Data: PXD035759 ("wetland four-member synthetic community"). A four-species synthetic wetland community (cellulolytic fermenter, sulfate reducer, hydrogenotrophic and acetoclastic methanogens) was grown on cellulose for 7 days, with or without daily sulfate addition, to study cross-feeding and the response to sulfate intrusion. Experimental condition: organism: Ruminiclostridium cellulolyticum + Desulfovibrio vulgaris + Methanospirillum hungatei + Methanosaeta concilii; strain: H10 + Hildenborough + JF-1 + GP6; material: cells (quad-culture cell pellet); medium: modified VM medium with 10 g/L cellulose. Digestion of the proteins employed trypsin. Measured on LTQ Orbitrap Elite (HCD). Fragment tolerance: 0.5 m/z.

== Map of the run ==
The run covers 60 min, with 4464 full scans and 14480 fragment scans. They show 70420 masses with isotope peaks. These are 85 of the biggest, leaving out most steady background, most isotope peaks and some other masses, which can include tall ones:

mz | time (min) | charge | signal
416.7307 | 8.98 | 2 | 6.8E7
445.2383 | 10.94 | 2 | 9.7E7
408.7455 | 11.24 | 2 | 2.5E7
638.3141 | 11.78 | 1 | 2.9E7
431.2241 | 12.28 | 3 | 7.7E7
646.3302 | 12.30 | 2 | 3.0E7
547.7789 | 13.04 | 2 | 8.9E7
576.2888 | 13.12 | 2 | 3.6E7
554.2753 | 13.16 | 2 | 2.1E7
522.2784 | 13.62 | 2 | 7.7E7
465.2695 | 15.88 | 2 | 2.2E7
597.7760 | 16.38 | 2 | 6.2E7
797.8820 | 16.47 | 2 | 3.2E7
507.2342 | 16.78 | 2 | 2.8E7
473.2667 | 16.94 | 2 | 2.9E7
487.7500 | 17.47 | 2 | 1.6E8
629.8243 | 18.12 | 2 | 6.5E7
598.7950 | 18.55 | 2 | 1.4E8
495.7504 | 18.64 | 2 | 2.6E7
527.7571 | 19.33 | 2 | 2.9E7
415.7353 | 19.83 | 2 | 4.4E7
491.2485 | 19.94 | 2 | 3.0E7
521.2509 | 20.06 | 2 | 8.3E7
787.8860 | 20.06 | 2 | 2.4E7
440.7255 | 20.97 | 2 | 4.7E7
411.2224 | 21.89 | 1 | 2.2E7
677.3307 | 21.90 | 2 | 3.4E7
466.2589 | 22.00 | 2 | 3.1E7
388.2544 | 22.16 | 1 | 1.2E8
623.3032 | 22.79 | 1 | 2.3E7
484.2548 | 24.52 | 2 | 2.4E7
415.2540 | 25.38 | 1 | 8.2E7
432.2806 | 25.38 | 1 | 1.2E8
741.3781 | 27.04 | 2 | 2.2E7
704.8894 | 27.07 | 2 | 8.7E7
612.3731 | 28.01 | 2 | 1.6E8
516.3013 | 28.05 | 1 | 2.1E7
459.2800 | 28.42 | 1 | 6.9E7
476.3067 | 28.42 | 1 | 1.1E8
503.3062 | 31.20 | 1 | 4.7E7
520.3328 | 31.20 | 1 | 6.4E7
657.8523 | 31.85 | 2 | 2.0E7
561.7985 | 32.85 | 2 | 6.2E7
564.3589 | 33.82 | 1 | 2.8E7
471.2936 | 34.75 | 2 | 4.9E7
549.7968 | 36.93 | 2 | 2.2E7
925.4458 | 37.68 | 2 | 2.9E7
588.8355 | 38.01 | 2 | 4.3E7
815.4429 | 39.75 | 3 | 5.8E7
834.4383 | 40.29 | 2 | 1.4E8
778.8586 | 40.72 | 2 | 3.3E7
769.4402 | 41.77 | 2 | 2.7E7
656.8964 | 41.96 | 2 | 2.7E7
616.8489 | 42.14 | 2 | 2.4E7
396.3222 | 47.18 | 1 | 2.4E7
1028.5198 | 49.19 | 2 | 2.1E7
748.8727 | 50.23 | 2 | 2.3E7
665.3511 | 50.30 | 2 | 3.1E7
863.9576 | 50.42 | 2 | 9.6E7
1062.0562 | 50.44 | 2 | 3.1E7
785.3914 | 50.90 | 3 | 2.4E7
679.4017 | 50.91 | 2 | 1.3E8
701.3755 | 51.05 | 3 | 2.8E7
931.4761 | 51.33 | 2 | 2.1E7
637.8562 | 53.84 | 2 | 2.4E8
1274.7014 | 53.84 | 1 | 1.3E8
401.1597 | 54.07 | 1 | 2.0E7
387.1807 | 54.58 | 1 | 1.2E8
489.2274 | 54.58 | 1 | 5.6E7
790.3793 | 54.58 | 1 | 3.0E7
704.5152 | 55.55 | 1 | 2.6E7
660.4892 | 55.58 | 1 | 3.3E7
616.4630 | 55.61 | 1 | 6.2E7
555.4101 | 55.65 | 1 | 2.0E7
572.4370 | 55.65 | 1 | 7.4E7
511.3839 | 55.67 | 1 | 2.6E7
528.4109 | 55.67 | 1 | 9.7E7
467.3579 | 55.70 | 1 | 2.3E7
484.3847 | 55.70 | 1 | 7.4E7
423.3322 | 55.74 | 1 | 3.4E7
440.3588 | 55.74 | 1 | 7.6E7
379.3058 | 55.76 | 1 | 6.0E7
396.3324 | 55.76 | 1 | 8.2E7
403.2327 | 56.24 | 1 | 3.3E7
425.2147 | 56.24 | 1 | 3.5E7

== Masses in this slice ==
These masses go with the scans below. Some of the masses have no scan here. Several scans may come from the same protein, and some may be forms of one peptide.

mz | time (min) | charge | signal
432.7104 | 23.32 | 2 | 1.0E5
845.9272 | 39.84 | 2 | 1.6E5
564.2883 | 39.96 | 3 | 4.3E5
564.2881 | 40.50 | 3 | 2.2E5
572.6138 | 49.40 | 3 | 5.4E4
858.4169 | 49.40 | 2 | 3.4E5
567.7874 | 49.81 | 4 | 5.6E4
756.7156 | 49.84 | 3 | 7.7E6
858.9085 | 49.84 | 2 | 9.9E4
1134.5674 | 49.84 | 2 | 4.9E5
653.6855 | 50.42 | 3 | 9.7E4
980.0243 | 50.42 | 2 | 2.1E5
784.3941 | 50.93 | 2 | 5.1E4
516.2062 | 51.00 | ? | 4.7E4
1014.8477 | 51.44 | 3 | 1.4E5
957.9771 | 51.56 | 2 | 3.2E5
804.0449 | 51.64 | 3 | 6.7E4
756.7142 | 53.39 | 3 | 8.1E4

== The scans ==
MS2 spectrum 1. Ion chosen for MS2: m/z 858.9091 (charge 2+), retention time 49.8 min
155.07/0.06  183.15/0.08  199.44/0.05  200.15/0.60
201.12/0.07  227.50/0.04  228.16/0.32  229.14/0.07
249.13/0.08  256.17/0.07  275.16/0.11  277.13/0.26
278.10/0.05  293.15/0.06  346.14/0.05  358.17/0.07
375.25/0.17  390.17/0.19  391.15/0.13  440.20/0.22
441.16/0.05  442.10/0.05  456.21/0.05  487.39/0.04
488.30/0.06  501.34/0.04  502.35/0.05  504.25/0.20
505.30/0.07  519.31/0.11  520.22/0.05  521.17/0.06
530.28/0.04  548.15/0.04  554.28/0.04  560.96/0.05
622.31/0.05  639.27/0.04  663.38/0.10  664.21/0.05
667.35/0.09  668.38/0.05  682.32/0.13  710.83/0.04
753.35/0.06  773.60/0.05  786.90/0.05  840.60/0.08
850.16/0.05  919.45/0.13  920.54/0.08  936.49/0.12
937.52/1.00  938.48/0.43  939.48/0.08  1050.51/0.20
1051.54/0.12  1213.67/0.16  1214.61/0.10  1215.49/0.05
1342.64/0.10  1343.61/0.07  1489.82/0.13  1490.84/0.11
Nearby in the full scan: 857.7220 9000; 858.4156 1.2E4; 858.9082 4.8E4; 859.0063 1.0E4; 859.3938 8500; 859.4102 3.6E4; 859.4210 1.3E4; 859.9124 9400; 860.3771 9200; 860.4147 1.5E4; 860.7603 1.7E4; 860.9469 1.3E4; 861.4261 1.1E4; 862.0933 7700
Shortlist: {"NIFEYLPSAYEN[+0.9840]GAK": 0.98}
Fragment assignments:
a_2	200.15
b_2	228.16
y_3	275.16
b_3-NH3	358.17
b_3	375.25
y_4	390.17
b_4-NH3	487.39
y_5-H2O	501.34
b_4	504.25
b_4 isotope	505.30
y_5	519.31
y_5 isotope	520.22
a_5	639.27
b_5	667.35
b_5 isotope	668.38
y_6	682.32
y_7	753.35
precursor-H2O^2	850.16
y_9-H2O	919.45
y_9-H2O isotope	920.54
a_8	936.49
y_9	937.52
y_9 isotope	938.48
y_10	1050.51
y_10 isotope	1051.54
y_11	1213.67
y_11 isotope	1214.61
y_12	1342.64
y_12 isotope	1343.61
y_13	1489.82
y_13 isotope	1490.84

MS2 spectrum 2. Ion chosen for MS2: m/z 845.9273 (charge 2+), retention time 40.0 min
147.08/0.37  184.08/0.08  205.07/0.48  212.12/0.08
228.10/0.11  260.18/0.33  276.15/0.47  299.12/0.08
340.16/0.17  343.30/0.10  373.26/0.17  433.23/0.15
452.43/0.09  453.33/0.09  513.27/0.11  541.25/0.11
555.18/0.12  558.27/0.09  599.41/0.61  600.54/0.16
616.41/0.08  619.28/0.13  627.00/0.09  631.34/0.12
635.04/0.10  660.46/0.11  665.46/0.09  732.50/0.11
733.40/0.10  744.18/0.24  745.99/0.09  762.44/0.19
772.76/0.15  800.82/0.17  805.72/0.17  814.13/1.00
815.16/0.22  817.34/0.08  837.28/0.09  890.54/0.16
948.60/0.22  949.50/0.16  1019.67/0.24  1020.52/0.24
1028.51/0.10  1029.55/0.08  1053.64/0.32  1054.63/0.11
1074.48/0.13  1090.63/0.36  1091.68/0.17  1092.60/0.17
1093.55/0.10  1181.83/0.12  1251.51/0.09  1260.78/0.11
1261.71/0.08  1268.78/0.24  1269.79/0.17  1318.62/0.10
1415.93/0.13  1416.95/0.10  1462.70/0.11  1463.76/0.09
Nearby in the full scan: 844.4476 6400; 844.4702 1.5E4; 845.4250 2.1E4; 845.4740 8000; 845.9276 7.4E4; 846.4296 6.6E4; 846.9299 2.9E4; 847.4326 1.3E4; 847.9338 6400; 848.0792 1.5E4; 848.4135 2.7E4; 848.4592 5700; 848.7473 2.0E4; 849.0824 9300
Shortlist: {"M[+15.9949]GAFSQYKYPEILK": 0.99}
Fragment assignments:
y_1	147.08
b_2	205.07
y_2	260.18
b_3	276.15
y_3	373.26
y_5	599.41
y_5 isotope	600.54
y_10^2	635.04
y_12^2	744.18
y_6	762.44
y_7	890.54
y_8	1053.64
y_8 isotope	1054.63
b_9-H2O	1074.48
y_10	1268.78
y_10 isotope	1269.79
b_11	1318.62

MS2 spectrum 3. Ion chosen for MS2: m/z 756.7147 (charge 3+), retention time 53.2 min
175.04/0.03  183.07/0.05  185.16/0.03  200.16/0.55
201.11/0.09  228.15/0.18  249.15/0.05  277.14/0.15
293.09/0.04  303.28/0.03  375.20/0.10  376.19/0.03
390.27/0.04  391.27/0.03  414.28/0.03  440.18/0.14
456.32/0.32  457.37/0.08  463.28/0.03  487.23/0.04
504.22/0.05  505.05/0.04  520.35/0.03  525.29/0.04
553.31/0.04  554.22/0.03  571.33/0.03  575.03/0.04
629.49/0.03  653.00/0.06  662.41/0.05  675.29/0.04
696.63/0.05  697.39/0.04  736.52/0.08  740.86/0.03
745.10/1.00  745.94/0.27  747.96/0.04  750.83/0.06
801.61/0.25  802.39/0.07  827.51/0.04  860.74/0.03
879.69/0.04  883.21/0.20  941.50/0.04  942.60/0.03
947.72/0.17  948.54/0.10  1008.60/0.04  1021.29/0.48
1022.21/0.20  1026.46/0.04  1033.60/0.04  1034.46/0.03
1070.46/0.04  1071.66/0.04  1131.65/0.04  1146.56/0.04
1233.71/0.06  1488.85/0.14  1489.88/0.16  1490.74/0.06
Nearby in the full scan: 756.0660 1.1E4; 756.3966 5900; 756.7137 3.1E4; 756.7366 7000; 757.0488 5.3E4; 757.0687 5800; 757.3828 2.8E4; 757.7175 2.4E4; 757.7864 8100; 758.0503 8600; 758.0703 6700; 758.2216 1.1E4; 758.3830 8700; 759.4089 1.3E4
Against scan 1, this peptide measures about 551.32 Da heavier. Shared peaks include scan 1's b_2, b_3 and b_4. Shifted by that mass: scan 1's y_4 to 941.50 (y_9 here), y_5 to 1070.46 (y_10 here), y_6 to 1233.71 (y_11 here), y_9 to 1488.85 (y_14 here).
Shortlist: {"NIFEYLPSAYENGAKDPIAR": 0.99}
Fragment assignments:
y_1	175.04
a_2	200.16
b_2	228.15
b_3	375.20
b_3 isotope	376.19
y_8^2	414.28
y_4	456.32
y_4 isotope	457.37
b_4-NH3	487.23
b_4	504.22
y_5-H2O	553.31
y_5	571.33
y_12^2	653.00
b_13-H2O^2	740.86
y_14^2	745.10
y_15^2	801.61
y_8	827.51
y_16^2	883.21
y_9	941.50
y_17^2	947.72
y_18^2	1021.29
y_10	1070.46
y_11	1233.71
y_14	1488.85
y_14 isotope	1489.88

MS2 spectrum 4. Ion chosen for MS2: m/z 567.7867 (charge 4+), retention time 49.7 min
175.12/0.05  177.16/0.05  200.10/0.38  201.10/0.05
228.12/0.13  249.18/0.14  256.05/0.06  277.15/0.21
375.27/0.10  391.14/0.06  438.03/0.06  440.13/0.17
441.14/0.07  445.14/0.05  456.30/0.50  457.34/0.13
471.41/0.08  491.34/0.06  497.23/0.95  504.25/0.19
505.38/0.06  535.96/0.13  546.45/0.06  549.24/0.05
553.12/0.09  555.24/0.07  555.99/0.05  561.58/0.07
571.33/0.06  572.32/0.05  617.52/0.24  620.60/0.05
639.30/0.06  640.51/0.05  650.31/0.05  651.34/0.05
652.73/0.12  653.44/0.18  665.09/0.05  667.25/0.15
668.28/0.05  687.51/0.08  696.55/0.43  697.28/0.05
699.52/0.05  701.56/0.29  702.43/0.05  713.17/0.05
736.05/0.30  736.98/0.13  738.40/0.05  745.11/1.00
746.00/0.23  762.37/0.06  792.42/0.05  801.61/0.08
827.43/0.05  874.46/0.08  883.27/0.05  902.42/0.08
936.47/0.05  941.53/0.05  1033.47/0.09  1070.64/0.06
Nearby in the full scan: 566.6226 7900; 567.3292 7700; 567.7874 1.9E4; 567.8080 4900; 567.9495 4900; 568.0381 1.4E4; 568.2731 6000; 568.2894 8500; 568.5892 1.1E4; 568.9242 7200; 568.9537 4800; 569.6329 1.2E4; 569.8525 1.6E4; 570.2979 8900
Same neutral mass as scan 3, at another charge, but 3 min earlier. The peaks in common include scan 3's y_4, y_5, y_8, y_9, y_10, y_12^2, y_14^2 and y_15^2.
Shortlist: {"NIFEYLPSAYENGAKDPIAR": 0.99}
Fragment assignments:
y_1	175.12
a_2	200.10
b_2	228.12
b_3	375.27
y_4	456.30
y_4 isotope	457.34
y_9^2	471.41
y_14^3	497.23
b_4	504.25
b_4 isotope	505.38
y_10^2	535.96
y_5	571.33
y_11^2	617.52
a_5	639.30
b_5-NH3	650.31
y_12^2	652.73
b_5	667.25
b_5 isotope	668.28
y_13-H2O^2	687.51
y_13^2	696.55
y_6	699.52
y_14-H2O^2	736.05
y_14^2	745.11
b_6-H2O	762.37
y_15^2	801.61
y_8	827.43
a_8	936.47
y_9	941.53
y_10	1070.64

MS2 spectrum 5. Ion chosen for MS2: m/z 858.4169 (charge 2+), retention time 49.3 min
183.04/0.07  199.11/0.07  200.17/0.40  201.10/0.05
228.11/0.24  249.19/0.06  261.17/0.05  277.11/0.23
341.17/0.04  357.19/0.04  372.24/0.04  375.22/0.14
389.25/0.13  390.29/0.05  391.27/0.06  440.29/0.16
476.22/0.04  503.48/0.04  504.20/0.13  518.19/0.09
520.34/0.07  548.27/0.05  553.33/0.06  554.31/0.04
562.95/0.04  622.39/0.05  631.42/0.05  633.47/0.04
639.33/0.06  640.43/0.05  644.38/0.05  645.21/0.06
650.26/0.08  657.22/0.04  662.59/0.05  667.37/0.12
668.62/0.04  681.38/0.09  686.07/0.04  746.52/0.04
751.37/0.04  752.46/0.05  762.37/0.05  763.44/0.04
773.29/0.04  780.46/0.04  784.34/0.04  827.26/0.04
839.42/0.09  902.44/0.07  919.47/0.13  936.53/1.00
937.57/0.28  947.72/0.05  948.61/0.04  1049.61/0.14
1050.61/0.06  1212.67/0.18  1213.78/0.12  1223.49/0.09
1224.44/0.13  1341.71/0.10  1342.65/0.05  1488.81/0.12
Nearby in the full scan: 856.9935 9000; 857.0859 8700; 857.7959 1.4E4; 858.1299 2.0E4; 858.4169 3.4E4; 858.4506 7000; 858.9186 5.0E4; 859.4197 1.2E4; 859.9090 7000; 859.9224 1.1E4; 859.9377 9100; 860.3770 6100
Against scan 1, this peptide measures about 0.98 Da lighter. Shared peaks include that scan's b_2, b_3, b_4 and b_5.
Shortlist: {"NIFEYLPSAYENGAK": 0.99}
Fragment assignments:
a_2	200.17
b_2	228.11
b_3-H2O	357.19
y_4-NH3	372.24
b_3	375.22
y_4	389.25
y_4 isotope	390.29
a_4	476.22
b_4	504.20
y_5	518.19
a_5	639.33
b_5-NH3	650.26
b_5	667.37
y_6	681.38
b_6-H2O	762.37
b_6	780.46
y_8	839.42
y_9-NH3	919.47
y_9	936.53
y_9 isotope	937.57
y_10	1049.61
y_10 isotope	1050.61
y_11	1212.67
y_11 isotope	1213.78
y_12	1341.71
y_12 isotope	1342.65
y_13	1488.81

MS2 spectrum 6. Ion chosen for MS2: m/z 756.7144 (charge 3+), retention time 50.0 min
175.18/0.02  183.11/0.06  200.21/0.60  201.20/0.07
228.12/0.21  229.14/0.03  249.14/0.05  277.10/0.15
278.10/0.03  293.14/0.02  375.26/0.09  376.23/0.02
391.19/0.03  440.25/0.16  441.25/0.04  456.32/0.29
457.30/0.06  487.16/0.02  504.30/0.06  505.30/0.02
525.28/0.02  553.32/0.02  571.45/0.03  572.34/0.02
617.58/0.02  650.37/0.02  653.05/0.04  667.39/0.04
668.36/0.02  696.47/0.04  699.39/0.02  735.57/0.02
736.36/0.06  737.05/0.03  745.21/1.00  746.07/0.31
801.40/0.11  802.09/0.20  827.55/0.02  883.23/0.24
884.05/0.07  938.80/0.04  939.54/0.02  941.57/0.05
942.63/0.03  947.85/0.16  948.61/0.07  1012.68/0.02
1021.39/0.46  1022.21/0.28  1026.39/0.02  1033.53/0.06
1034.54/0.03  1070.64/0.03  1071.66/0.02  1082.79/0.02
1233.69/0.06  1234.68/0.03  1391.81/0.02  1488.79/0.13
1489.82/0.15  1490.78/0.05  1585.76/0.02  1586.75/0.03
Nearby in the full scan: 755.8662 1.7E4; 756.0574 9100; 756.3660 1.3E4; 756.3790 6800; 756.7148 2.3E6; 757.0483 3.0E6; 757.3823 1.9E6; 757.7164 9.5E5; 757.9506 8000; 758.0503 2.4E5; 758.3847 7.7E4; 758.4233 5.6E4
The same precursor as scan 3, but 3 min earlier. Recurring here: that scan's y_11, y_12^2, y_14, y_14^2, y_15^2, y_16^2, y_17^2 and y_18^2.
Shortlist: {"NIFEYLPSAYENGAKDPIAR": 0.99}
Fragment assignments:
y_1	175.18
a_2	200.21
b_2	228.12
b_3	375.26
b_3 isotope	376.23
y_4	456.32
y_4 isotope	457.30
b_4	504.30
b_4 isotope	505.30
y_5-H2O	553.32
y_5	571.45
y_12^2	653.05
b_5	667.39
b_5 isotope	668.36
y_13^2	696.47
y_6	699.39
y_14^2	745.21
y_15^2	801.40
y_8	827.55
y_16^2	883.23
y_9	941.57
y_9 isotope	942.63
y_17^2	947.85
y_18^2	1021.39
y_10	1070.64
y_10 isotope	1071.66
y_11	1233.69
y_11 isotope	1234.68
y_13	1391.81
y_14	1488.79
y_14 isotope	1489.82

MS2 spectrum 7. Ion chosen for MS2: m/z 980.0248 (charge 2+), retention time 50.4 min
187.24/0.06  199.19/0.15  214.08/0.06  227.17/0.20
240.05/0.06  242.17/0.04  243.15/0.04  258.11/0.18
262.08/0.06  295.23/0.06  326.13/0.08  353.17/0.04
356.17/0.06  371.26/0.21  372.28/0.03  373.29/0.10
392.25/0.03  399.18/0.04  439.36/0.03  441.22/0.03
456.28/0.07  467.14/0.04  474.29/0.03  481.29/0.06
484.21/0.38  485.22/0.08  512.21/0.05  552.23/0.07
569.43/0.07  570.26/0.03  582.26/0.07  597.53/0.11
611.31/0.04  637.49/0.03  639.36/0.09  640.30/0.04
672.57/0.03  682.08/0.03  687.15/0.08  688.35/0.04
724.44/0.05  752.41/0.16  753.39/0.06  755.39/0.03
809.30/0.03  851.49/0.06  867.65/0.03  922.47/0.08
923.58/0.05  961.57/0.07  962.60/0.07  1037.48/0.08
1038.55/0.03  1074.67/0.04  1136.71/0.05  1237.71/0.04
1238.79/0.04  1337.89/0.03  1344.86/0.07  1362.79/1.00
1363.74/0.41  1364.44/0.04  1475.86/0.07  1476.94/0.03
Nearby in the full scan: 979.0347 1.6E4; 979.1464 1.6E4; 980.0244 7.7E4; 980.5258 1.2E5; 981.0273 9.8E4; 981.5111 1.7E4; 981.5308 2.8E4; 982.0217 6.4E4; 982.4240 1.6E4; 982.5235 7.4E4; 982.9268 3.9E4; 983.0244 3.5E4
Shortlist: {"ILEQIPEVDAVLGTGNYK": 0.99}
Fragment assignments:
a_2	199.19
b_2	227.17
b_3	356.17
a_4	456.28
b_4-NH3	467.14
y_4	481.29
b_4	484.21
b_4 isotope	485.22
a_5	569.43
y_5	582.26
b_5	597.53
y_6	639.36
y_6 isotope	640.30
y_7	752.41
y_7 isotope	753.39
y_8	851.49
b_8 or y_9	922.47
y_10	1037.48
y_10 isotope	1038.55
y_11	1136.71
y_13	1362.79
y_13 isotope	1363.74
y_14	1475.86
y_14 isotope	1476.94

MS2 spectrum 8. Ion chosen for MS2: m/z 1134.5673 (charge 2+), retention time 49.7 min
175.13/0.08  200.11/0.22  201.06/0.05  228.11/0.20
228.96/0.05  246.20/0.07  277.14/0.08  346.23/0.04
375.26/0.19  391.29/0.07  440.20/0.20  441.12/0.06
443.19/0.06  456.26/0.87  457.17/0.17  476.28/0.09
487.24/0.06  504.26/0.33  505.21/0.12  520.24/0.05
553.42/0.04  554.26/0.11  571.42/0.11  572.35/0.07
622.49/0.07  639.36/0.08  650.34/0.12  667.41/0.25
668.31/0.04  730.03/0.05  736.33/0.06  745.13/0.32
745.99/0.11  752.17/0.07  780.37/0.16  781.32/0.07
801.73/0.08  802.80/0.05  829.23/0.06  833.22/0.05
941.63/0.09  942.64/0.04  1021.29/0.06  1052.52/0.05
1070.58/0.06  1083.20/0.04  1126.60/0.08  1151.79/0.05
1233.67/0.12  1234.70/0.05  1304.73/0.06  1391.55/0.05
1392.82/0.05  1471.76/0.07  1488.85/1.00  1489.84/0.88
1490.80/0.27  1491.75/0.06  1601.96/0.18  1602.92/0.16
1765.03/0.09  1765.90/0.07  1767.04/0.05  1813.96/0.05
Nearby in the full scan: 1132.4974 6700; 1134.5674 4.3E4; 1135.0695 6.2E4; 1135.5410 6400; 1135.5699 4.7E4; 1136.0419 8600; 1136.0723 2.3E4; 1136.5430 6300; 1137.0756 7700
The same neutral mass as scan 6, in a different charge state and at about the same time. The peaks in common include scan 6's y_5, y_9, y_10, y_11, y_14, y_14^2, y_15^2 and y_18^2.
Shortlist: {"NIFEYLPSAYENGAKDPIAR": 0.99}
Fragment assignments:
y_1	175.13
a_2	200.11
b_2	228.11
y_2	246.20
b_3	375.26
y_4	456.26
y_4 isotope	457.17
a_4	476.28
b_4-NH3	487.24
b_4	504.26
b_4 isotope	505.21
y_5-H2O	553.42
y_5	571.42
a_5	639.36
b_5-NH3	650.34
b_5	667.41
b_5 isotope	668.31
y_14^2	745.13
b_6	780.37
b_6 isotope	781.32
y_15^2	801.73
y_9	941.63
y_9 isotope	942.64
y_18^2	1021.29
y_10-H2O	1052.52
y_10	1070.58
y_11	1233.67
y_11 isotope	1234.70
y_12	1304.73
y_14-NH3	1471.76
y_14	1488.85
y_14 isotope	1489.84
y_15	1601.96
y_15 isotope	1602.92
y_16	1765.03
y_16 isotope	1765.90

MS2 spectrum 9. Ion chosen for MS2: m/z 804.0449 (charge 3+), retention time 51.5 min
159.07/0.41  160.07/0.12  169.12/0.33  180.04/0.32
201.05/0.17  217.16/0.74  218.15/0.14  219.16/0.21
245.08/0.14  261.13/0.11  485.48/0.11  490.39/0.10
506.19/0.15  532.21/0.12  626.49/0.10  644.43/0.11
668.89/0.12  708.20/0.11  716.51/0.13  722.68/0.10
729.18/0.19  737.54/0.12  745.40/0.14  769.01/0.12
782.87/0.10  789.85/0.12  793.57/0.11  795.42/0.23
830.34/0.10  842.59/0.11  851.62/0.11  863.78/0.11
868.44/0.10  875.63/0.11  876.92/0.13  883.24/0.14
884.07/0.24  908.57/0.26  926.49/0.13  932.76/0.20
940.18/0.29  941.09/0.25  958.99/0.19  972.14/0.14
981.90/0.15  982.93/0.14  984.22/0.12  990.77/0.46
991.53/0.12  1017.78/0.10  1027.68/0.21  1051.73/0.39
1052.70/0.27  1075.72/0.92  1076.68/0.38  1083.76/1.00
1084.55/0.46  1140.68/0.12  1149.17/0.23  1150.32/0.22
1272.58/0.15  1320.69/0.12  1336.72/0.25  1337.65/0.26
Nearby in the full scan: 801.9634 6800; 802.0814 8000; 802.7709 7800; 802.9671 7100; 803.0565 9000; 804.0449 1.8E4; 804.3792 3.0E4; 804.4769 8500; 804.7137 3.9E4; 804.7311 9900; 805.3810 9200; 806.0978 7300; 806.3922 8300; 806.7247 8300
Shortlist: {"IMWTLYEHPEVDFQDLAM[+15.9949]R": 0.90}
Fragment assignments:
imm. W	159.07
a_2	217.16
b_2	245.08
y_4	506.19
b_4	532.21
y_11^2	668.89
y_12^2	737.54
y_15^2	940.18
y_16^2	990.77
y_17^2	1083.76
y_18^2	1149.17
y_11	1336.72
y_11 isotope	1337.65

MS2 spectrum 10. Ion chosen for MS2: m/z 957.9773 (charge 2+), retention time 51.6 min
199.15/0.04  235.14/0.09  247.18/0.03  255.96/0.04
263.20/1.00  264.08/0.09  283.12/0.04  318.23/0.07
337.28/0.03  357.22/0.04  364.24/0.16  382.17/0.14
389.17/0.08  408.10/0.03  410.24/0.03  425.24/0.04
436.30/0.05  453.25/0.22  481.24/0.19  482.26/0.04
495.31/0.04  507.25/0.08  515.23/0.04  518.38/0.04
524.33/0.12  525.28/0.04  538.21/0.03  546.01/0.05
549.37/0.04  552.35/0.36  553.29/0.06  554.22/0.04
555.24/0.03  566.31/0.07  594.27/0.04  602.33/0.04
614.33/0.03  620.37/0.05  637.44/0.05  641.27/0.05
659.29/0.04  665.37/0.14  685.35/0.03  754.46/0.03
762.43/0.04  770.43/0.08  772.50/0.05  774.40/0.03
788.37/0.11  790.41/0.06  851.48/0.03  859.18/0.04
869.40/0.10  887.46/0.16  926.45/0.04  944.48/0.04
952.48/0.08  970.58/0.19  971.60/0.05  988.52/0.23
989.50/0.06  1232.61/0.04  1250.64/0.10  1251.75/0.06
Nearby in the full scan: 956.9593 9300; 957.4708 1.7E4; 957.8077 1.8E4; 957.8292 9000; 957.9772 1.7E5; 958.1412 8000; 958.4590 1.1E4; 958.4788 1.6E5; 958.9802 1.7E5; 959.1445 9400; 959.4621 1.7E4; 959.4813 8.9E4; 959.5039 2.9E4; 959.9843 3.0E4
Shortlist: {"AYFVAIPTSAGTGSEVTPF": 0.90}
Fragment assignments:
b_2	235.14
y_2	263.20
y_3 or b_3-H2O	364.24
b_3	382.17
a_4	453.25
b_4	481.24
b_4 isotope	482.26
a_5	524.33
b_5	552.35
b_5 isotope	553.29
a_6	637.44
b_6	665.37
b_7	762.43
y_13-H2O	1232.61
y_13	1250.64
y_13 isotope	1251.75

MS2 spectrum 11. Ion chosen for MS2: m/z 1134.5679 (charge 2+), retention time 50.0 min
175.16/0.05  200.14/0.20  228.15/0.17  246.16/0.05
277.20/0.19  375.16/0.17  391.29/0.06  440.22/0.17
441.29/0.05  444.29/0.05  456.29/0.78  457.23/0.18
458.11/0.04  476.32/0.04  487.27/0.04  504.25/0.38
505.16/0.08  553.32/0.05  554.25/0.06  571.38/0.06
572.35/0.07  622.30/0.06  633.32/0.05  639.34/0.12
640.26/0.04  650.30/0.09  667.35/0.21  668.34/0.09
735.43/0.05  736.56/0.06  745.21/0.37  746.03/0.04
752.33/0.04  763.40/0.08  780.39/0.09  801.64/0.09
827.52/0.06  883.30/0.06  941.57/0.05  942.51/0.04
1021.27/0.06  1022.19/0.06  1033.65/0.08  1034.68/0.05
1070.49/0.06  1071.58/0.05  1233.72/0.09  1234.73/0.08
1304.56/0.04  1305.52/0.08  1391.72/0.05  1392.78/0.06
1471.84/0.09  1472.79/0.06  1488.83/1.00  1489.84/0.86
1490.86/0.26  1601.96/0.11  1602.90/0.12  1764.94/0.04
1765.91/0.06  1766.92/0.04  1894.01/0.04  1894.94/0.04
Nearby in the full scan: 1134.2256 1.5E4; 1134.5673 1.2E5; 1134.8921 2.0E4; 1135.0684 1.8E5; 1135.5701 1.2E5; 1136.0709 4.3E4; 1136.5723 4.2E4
Same neutral mass as scan 6, in a different charge state and at about the same time. Shared peaks include scan 6's y_9, y_10, y_11, y_13, y_14, y_14^2, y_15^2 and y_18^2.
Shortlist: {"NIFEYLPSAYENGAKDPIAR": 0.99}
Fragment assignments:
y_1	175.16
a_2	200.14
b_2	228.15
y_2	246.16
b_3	375.16
y_4	456.29
y_4 isotope	457.23
a_4	476.32
b_4-NH3	487.27
b_4	504.25
b_4 isotope	505.16
y_5-H2O	553.32
y_5-NH3	554.25
y_5	571.38
a_5	639.34
b_5-NH3	650.30
b_5	667.35
b_5 isotope	668.34
y_14^2	745.21
b_6-NH3	763.40
b_6	780.39
y_15^2	801.64
y_8	827.52
y_9	941.57
y_18^2	1021.27
y_10	1070.49
y_10 isotope	1071.58
y_11	1233.72
y_11 isotope	1234.73
y_12	1304.56
y_13	1391.72
y_14	1488.83
y_14 isotope	1489.84
y_15	1601.96
y_15 isotope	1602.90
y_16	1764.94
y_17	1894.01
y_17 isotope	1894.94

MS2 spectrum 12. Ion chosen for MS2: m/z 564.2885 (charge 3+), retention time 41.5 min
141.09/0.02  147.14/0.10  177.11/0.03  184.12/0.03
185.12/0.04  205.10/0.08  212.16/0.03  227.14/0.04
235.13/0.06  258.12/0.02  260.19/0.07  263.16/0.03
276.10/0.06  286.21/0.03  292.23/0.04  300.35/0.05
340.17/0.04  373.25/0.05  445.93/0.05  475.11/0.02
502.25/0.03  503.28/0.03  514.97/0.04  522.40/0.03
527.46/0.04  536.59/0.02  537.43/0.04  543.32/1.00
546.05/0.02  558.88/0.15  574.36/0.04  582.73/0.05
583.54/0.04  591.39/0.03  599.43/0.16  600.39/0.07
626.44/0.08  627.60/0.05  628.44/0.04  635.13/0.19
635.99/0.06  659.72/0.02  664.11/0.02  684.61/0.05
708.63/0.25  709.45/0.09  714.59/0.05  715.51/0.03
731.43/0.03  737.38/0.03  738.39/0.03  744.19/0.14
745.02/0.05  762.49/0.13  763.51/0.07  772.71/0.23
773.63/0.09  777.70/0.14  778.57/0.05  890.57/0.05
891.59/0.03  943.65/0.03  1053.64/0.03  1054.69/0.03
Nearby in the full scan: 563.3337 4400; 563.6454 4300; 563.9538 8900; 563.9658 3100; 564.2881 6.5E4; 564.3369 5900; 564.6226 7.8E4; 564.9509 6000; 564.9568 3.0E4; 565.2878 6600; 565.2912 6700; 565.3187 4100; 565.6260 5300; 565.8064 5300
The same neutral mass as scan 2, at another charge, but 2 min later. Recurring here: that scan's y_2, y_3, y_5, y_6, y_7, y_8, y_10^2 and y_12^2.
Shortlist: {"M[+15.9949]GAFSQYKYPEILK": 0.99}
Fragment assignments:
y_1	147.14
a_2	177.11
b_2	205.10
b_3-H2O	258.12
y_2	260.19
b_3	276.10
y_3	373.25
y_7^2	445.93
y_4	502.25
y_8^2	527.46
y_9^2	591.39
y_5	599.43
y_5 isotope	600.39
y_10^2	635.13
y_11^2	708.63
y_12^2	744.19
y_6	762.49
y_6 isotope	763.51
y_13^2 or b_13^2	772.71
y_7	890.57
y_7 isotope	891.59
y_8	1053.64
y_8 isotope	1054.69

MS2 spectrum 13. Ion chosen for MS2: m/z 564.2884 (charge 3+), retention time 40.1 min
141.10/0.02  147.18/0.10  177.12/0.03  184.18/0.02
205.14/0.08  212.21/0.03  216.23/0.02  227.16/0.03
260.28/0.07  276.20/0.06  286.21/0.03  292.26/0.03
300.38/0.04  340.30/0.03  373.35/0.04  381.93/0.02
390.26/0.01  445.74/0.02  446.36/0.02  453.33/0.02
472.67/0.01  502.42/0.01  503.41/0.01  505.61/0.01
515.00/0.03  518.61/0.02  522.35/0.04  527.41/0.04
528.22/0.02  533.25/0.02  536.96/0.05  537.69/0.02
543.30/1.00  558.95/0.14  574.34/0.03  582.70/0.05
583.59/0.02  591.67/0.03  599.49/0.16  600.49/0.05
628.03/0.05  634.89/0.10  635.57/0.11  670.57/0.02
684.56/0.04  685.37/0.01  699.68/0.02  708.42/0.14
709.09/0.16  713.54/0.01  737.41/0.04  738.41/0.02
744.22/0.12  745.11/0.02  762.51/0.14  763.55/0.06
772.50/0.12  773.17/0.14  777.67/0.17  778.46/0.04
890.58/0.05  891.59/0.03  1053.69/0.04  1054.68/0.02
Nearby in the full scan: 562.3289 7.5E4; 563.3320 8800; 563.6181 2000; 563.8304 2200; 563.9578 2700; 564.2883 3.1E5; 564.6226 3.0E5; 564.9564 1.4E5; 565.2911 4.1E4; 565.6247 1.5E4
Same precursor as scan 12. Recurring here: that scan's y_6, y_7, y_7^2, y_8, y_8^2, y_10^2, y_11^2 and y_12^2.
Shortlist: {"M[+15.9949]GAFSQYKYPEILK": 0.99}
Fragment assignments:
y_1	147.18
a_2	177.12
b_2	205.14
y_2	260.28
b_3	276.20
y_5^2	300.38
y_3	373.35
y_7^2	445.74
y_4	502.42
y_8^2	527.41
y_5	599.49
y_5 isotope	600.49
y_10^2	634.89
y_11^2	708.42
y_12^2	744.22
y_6	762.51
y_13^2	772.50
b_13^2	773.17
y_7	890.58
y_7 isotope	891.59
y_8	1053.69
y_8 isotope	1054.68

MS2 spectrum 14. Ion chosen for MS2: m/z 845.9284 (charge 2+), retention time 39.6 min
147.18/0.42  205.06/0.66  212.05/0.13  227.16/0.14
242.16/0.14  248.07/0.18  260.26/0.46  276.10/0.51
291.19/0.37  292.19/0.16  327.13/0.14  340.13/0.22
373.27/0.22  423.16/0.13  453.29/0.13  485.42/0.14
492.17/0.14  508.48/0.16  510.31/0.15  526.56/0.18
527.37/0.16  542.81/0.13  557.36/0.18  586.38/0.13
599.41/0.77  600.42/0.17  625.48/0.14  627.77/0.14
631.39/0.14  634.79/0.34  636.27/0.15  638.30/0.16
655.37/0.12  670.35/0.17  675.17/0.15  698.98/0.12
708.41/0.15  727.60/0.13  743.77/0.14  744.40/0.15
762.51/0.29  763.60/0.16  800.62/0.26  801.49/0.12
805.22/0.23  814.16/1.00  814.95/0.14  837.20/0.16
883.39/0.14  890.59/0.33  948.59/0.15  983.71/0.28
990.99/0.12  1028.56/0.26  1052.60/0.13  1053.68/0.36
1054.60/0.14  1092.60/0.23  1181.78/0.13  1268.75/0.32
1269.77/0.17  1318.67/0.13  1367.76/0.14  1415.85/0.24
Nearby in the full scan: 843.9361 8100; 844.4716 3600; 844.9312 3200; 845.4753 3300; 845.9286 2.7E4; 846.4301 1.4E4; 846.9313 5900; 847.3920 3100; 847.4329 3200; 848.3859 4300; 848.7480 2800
The same neutral mass as scan 13, in a different charge state. The peaks in common include that scan's y_2, y_3, y_5, y_6, y_7, y_8, y_10^2 and y_11^2.
Shortlist: {"M[+15.9949]GAFSQYKYPEILK": 0.99}
Fragment assignments:
y_1	147.18
b_2	205.06
y_2-H2O	242.16
a_3	248.07
y_2	260.26
b_3	276.10
y_3	373.27
b_4	423.16
y_4-NH3	485.42
b_5-H2O	492.17
b_5	510.31
y_5	599.41
y_5 isotope	600.42
y_10^2	634.79
b_6	638.30
y_11^2	708.41
y_6-H2O or y_12^2	744.40
y_6	762.51
y_6 isotope	763.60
precursor-H2O^2	837.20
y_7	890.59
y_8	1053.68
y_8 isotope	1054.60
b_9	1092.60
y_9	1181.78
y_10	1268.75
y_10 isotope	1269.77
b_11	1318.67
y_11	1415.85

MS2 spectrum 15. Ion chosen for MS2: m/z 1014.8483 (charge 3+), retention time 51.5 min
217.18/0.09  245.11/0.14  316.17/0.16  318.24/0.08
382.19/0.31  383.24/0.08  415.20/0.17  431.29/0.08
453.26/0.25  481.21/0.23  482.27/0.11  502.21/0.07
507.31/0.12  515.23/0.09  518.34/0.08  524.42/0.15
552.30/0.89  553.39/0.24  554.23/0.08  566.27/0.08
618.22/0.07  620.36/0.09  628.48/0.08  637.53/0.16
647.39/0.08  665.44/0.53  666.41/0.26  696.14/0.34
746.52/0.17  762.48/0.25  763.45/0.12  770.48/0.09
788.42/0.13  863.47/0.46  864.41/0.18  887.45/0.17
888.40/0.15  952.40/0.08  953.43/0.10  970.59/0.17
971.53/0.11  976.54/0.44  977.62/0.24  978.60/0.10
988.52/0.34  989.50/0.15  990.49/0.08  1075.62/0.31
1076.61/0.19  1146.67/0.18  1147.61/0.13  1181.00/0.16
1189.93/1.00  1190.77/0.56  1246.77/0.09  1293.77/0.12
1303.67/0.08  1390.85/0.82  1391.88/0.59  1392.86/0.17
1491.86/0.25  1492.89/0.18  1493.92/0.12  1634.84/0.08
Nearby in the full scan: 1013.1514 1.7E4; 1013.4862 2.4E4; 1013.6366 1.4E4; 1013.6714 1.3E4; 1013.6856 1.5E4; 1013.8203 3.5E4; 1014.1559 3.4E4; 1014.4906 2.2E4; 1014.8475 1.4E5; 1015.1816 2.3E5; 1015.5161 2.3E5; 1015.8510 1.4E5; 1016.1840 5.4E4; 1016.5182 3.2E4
Against scan 10, this peptide measures about 1127.58 Da heavier. Shared peaks include that scan's b_3, b_4, b_5 and b_6. Shifted by that mass: scan 10's y_2 to 1390.85 (y_13 here).
Shortlist: {"AYFVAIPTSAGTGSEVTPFAVITDEQSGVK": 0.90}
Fragment assignments:
b_2-H2O	217.18
b_3	382.19
b_3 isotope	383.24
a_4	453.26
b_4	481.21
y_5	518.34
b_5	552.30
b_5 isotope	553.39
y_6	647.39
b_6	665.44
b_6 isotope	666.41
y_13^2	696.14
y_14^2	746.52
b_7 or y_7	762.48
y_8	863.47
y_8 isotope	864.41
y_9	976.54
y_9 isotope	977.62
y_10	1075.62
y_10 isotope	1076.61
y_11	1146.67
y_11 isotope	1147.61
y_24^2	1189.93
y_12	1293.77
y_13	1390.85
y_13 isotope	1391.88
y_14	1491.86
y_14 isotope	1492.89
b_17-H2O	1634.84

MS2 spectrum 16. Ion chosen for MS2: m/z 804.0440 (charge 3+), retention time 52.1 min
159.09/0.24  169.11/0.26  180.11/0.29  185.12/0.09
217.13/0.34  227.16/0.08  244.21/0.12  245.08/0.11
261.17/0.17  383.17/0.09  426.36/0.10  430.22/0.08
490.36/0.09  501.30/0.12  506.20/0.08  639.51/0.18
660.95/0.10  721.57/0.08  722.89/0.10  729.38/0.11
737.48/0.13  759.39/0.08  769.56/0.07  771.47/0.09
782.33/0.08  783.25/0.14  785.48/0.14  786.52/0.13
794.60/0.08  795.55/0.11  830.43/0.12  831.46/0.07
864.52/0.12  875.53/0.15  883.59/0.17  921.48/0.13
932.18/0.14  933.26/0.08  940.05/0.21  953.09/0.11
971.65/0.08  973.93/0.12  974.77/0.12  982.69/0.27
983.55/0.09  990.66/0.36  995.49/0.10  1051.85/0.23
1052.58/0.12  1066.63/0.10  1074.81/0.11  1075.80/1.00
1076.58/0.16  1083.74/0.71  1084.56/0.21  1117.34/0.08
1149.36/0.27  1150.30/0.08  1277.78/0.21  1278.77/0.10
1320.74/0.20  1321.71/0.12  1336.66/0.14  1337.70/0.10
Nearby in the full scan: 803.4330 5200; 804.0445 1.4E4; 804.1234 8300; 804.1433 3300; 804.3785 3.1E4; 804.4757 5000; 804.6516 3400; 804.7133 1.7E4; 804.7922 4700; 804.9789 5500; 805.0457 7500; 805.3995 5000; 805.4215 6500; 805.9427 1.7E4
Shortlist: {"IM[+15.9949]WTLYEHPEVDFQDLAMR": 0.90, "IMWTLYEHPEVDFQDLAM[+15.9949]R": 0.05}
Fragment assignments (best match):
imm. W	159.09
b_2	261.17
b_3-NH3	430.22
y_4	490.36
y_11^2	660.95
y_12^2	729.38
b_13-H2O^2	830.43
y_14^2	875.53
y_15^2	932.18
y_16^2	982.69
y_8	995.49
y_17^2	1075.80
y_18^2	1149.36
y_11	1320.74
y_11 isotope	1321.71

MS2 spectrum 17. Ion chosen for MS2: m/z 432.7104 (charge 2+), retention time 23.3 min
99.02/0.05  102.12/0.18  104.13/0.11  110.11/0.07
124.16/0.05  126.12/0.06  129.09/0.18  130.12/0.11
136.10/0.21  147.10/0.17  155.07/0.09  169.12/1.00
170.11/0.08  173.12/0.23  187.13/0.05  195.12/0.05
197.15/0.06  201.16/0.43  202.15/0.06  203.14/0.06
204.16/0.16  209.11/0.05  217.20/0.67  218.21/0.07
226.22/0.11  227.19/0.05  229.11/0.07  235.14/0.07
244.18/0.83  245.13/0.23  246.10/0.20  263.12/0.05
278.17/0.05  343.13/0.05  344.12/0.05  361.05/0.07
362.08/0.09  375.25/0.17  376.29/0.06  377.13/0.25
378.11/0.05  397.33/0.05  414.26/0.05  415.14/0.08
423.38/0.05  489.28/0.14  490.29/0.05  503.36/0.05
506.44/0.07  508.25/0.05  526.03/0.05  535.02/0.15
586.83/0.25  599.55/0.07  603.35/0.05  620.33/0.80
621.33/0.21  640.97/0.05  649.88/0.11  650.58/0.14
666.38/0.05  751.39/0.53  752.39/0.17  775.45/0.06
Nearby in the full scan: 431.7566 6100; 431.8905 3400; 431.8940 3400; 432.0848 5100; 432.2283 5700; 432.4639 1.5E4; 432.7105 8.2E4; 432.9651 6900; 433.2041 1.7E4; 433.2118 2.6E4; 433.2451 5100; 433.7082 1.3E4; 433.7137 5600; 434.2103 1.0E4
Shortlist: {"LMMNMPK": 0.99}
Fragment assignments:
imm. M	104.13
y_1-H2O	129.09
y_1	147.10
a_2	217.20
y_2-H2O	226.22
y_2	244.18
y_3	375.25
y_4	489.28
b_4	490.29
y_5	620.33
b_5	621.33
y_6	751.39
y_6 isotope	752.39

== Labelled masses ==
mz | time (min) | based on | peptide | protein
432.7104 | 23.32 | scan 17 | LMMNMPK | Aldehyde-alcohol dehydrogenase (B8I0G2)
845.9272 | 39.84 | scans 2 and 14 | M[+15.9949]GAFSQYKYPEILK | Aldehyde-alcohol dehydrogenase (B8I0G2)
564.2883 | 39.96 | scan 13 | M[+15.9949]GAFSQYKYPEILK | Aldehyde-alcohol dehydrogenase (B8I0G2)
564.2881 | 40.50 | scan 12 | M[+15.9949]GAFSQYKYPEILK | Aldehyde-alcohol dehydrogenase (B8I0G2)
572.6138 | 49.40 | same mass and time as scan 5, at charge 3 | NIFEYLPSAYENGAK | Aldehyde-alcohol dehydrogenase (B8I0G2)
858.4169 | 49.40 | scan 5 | NIFEYLPSAYENGAK | Aldehyde-alcohol dehydrogenase (B8I0G2)
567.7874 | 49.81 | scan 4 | NIFEYLPSAYENGAKDPIAR | Aldehyde-alcohol dehydrogenase (B8I0G2)
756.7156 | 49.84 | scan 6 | NIFEYLPSAYENGAKDPIAR | Aldehyde-alcohol dehydrogenase (B8I0G2)
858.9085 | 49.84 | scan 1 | NIFEYLPSAYEN[+0.9840]GAK | Aldehyde-alcohol dehydrogenase (B8I0G2)
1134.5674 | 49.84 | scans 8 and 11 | NIFEYLPSAYENGAKDPIAR | Aldehyde-alcohol dehydrogenase (B8I0G2)
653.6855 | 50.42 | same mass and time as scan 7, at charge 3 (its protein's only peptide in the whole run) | ILEQIPEVDAVLGTGNYK | rimO (rests on one peptide)
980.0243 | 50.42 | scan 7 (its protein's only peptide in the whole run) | ILEQIPEVDAVLGTGNYK | rimO (rests on one peptide)
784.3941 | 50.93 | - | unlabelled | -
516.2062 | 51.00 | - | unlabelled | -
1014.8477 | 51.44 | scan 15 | AYFVAIPTSAGTGSEVTPFAVITDEQSGVK | Aldehyde-alcohol dehydrogenase (B8I0G2)
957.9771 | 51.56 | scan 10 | AYFVAIPTSAGTGSEVTPF | Aldehyde-alcohol dehydrogenase (B8I0G2)
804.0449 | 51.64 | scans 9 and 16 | IM[+15.9949]WTLYEHPEVDFQDLAMR (site uncertain) | Aldehyde-alcohol dehydrogenase (B8I0G2)
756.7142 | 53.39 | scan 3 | NIFEYLPSAYENGAKDPIAR | Aldehyde-alcohol dehydrogenase (B8I0G2)

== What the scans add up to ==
- Scans 1, 2, 3, 4, 5, 6, 8, 9, 10, 11, 12, 13, 14, 15, 16 and 17: 7 peptides of Aldehyde-alcohol dehydrogenase (Ccel_3198, B8I0G2). These scans cover residues 558-576, 594-623, 642-648, 685-704 and 764-777 of its 867 residues.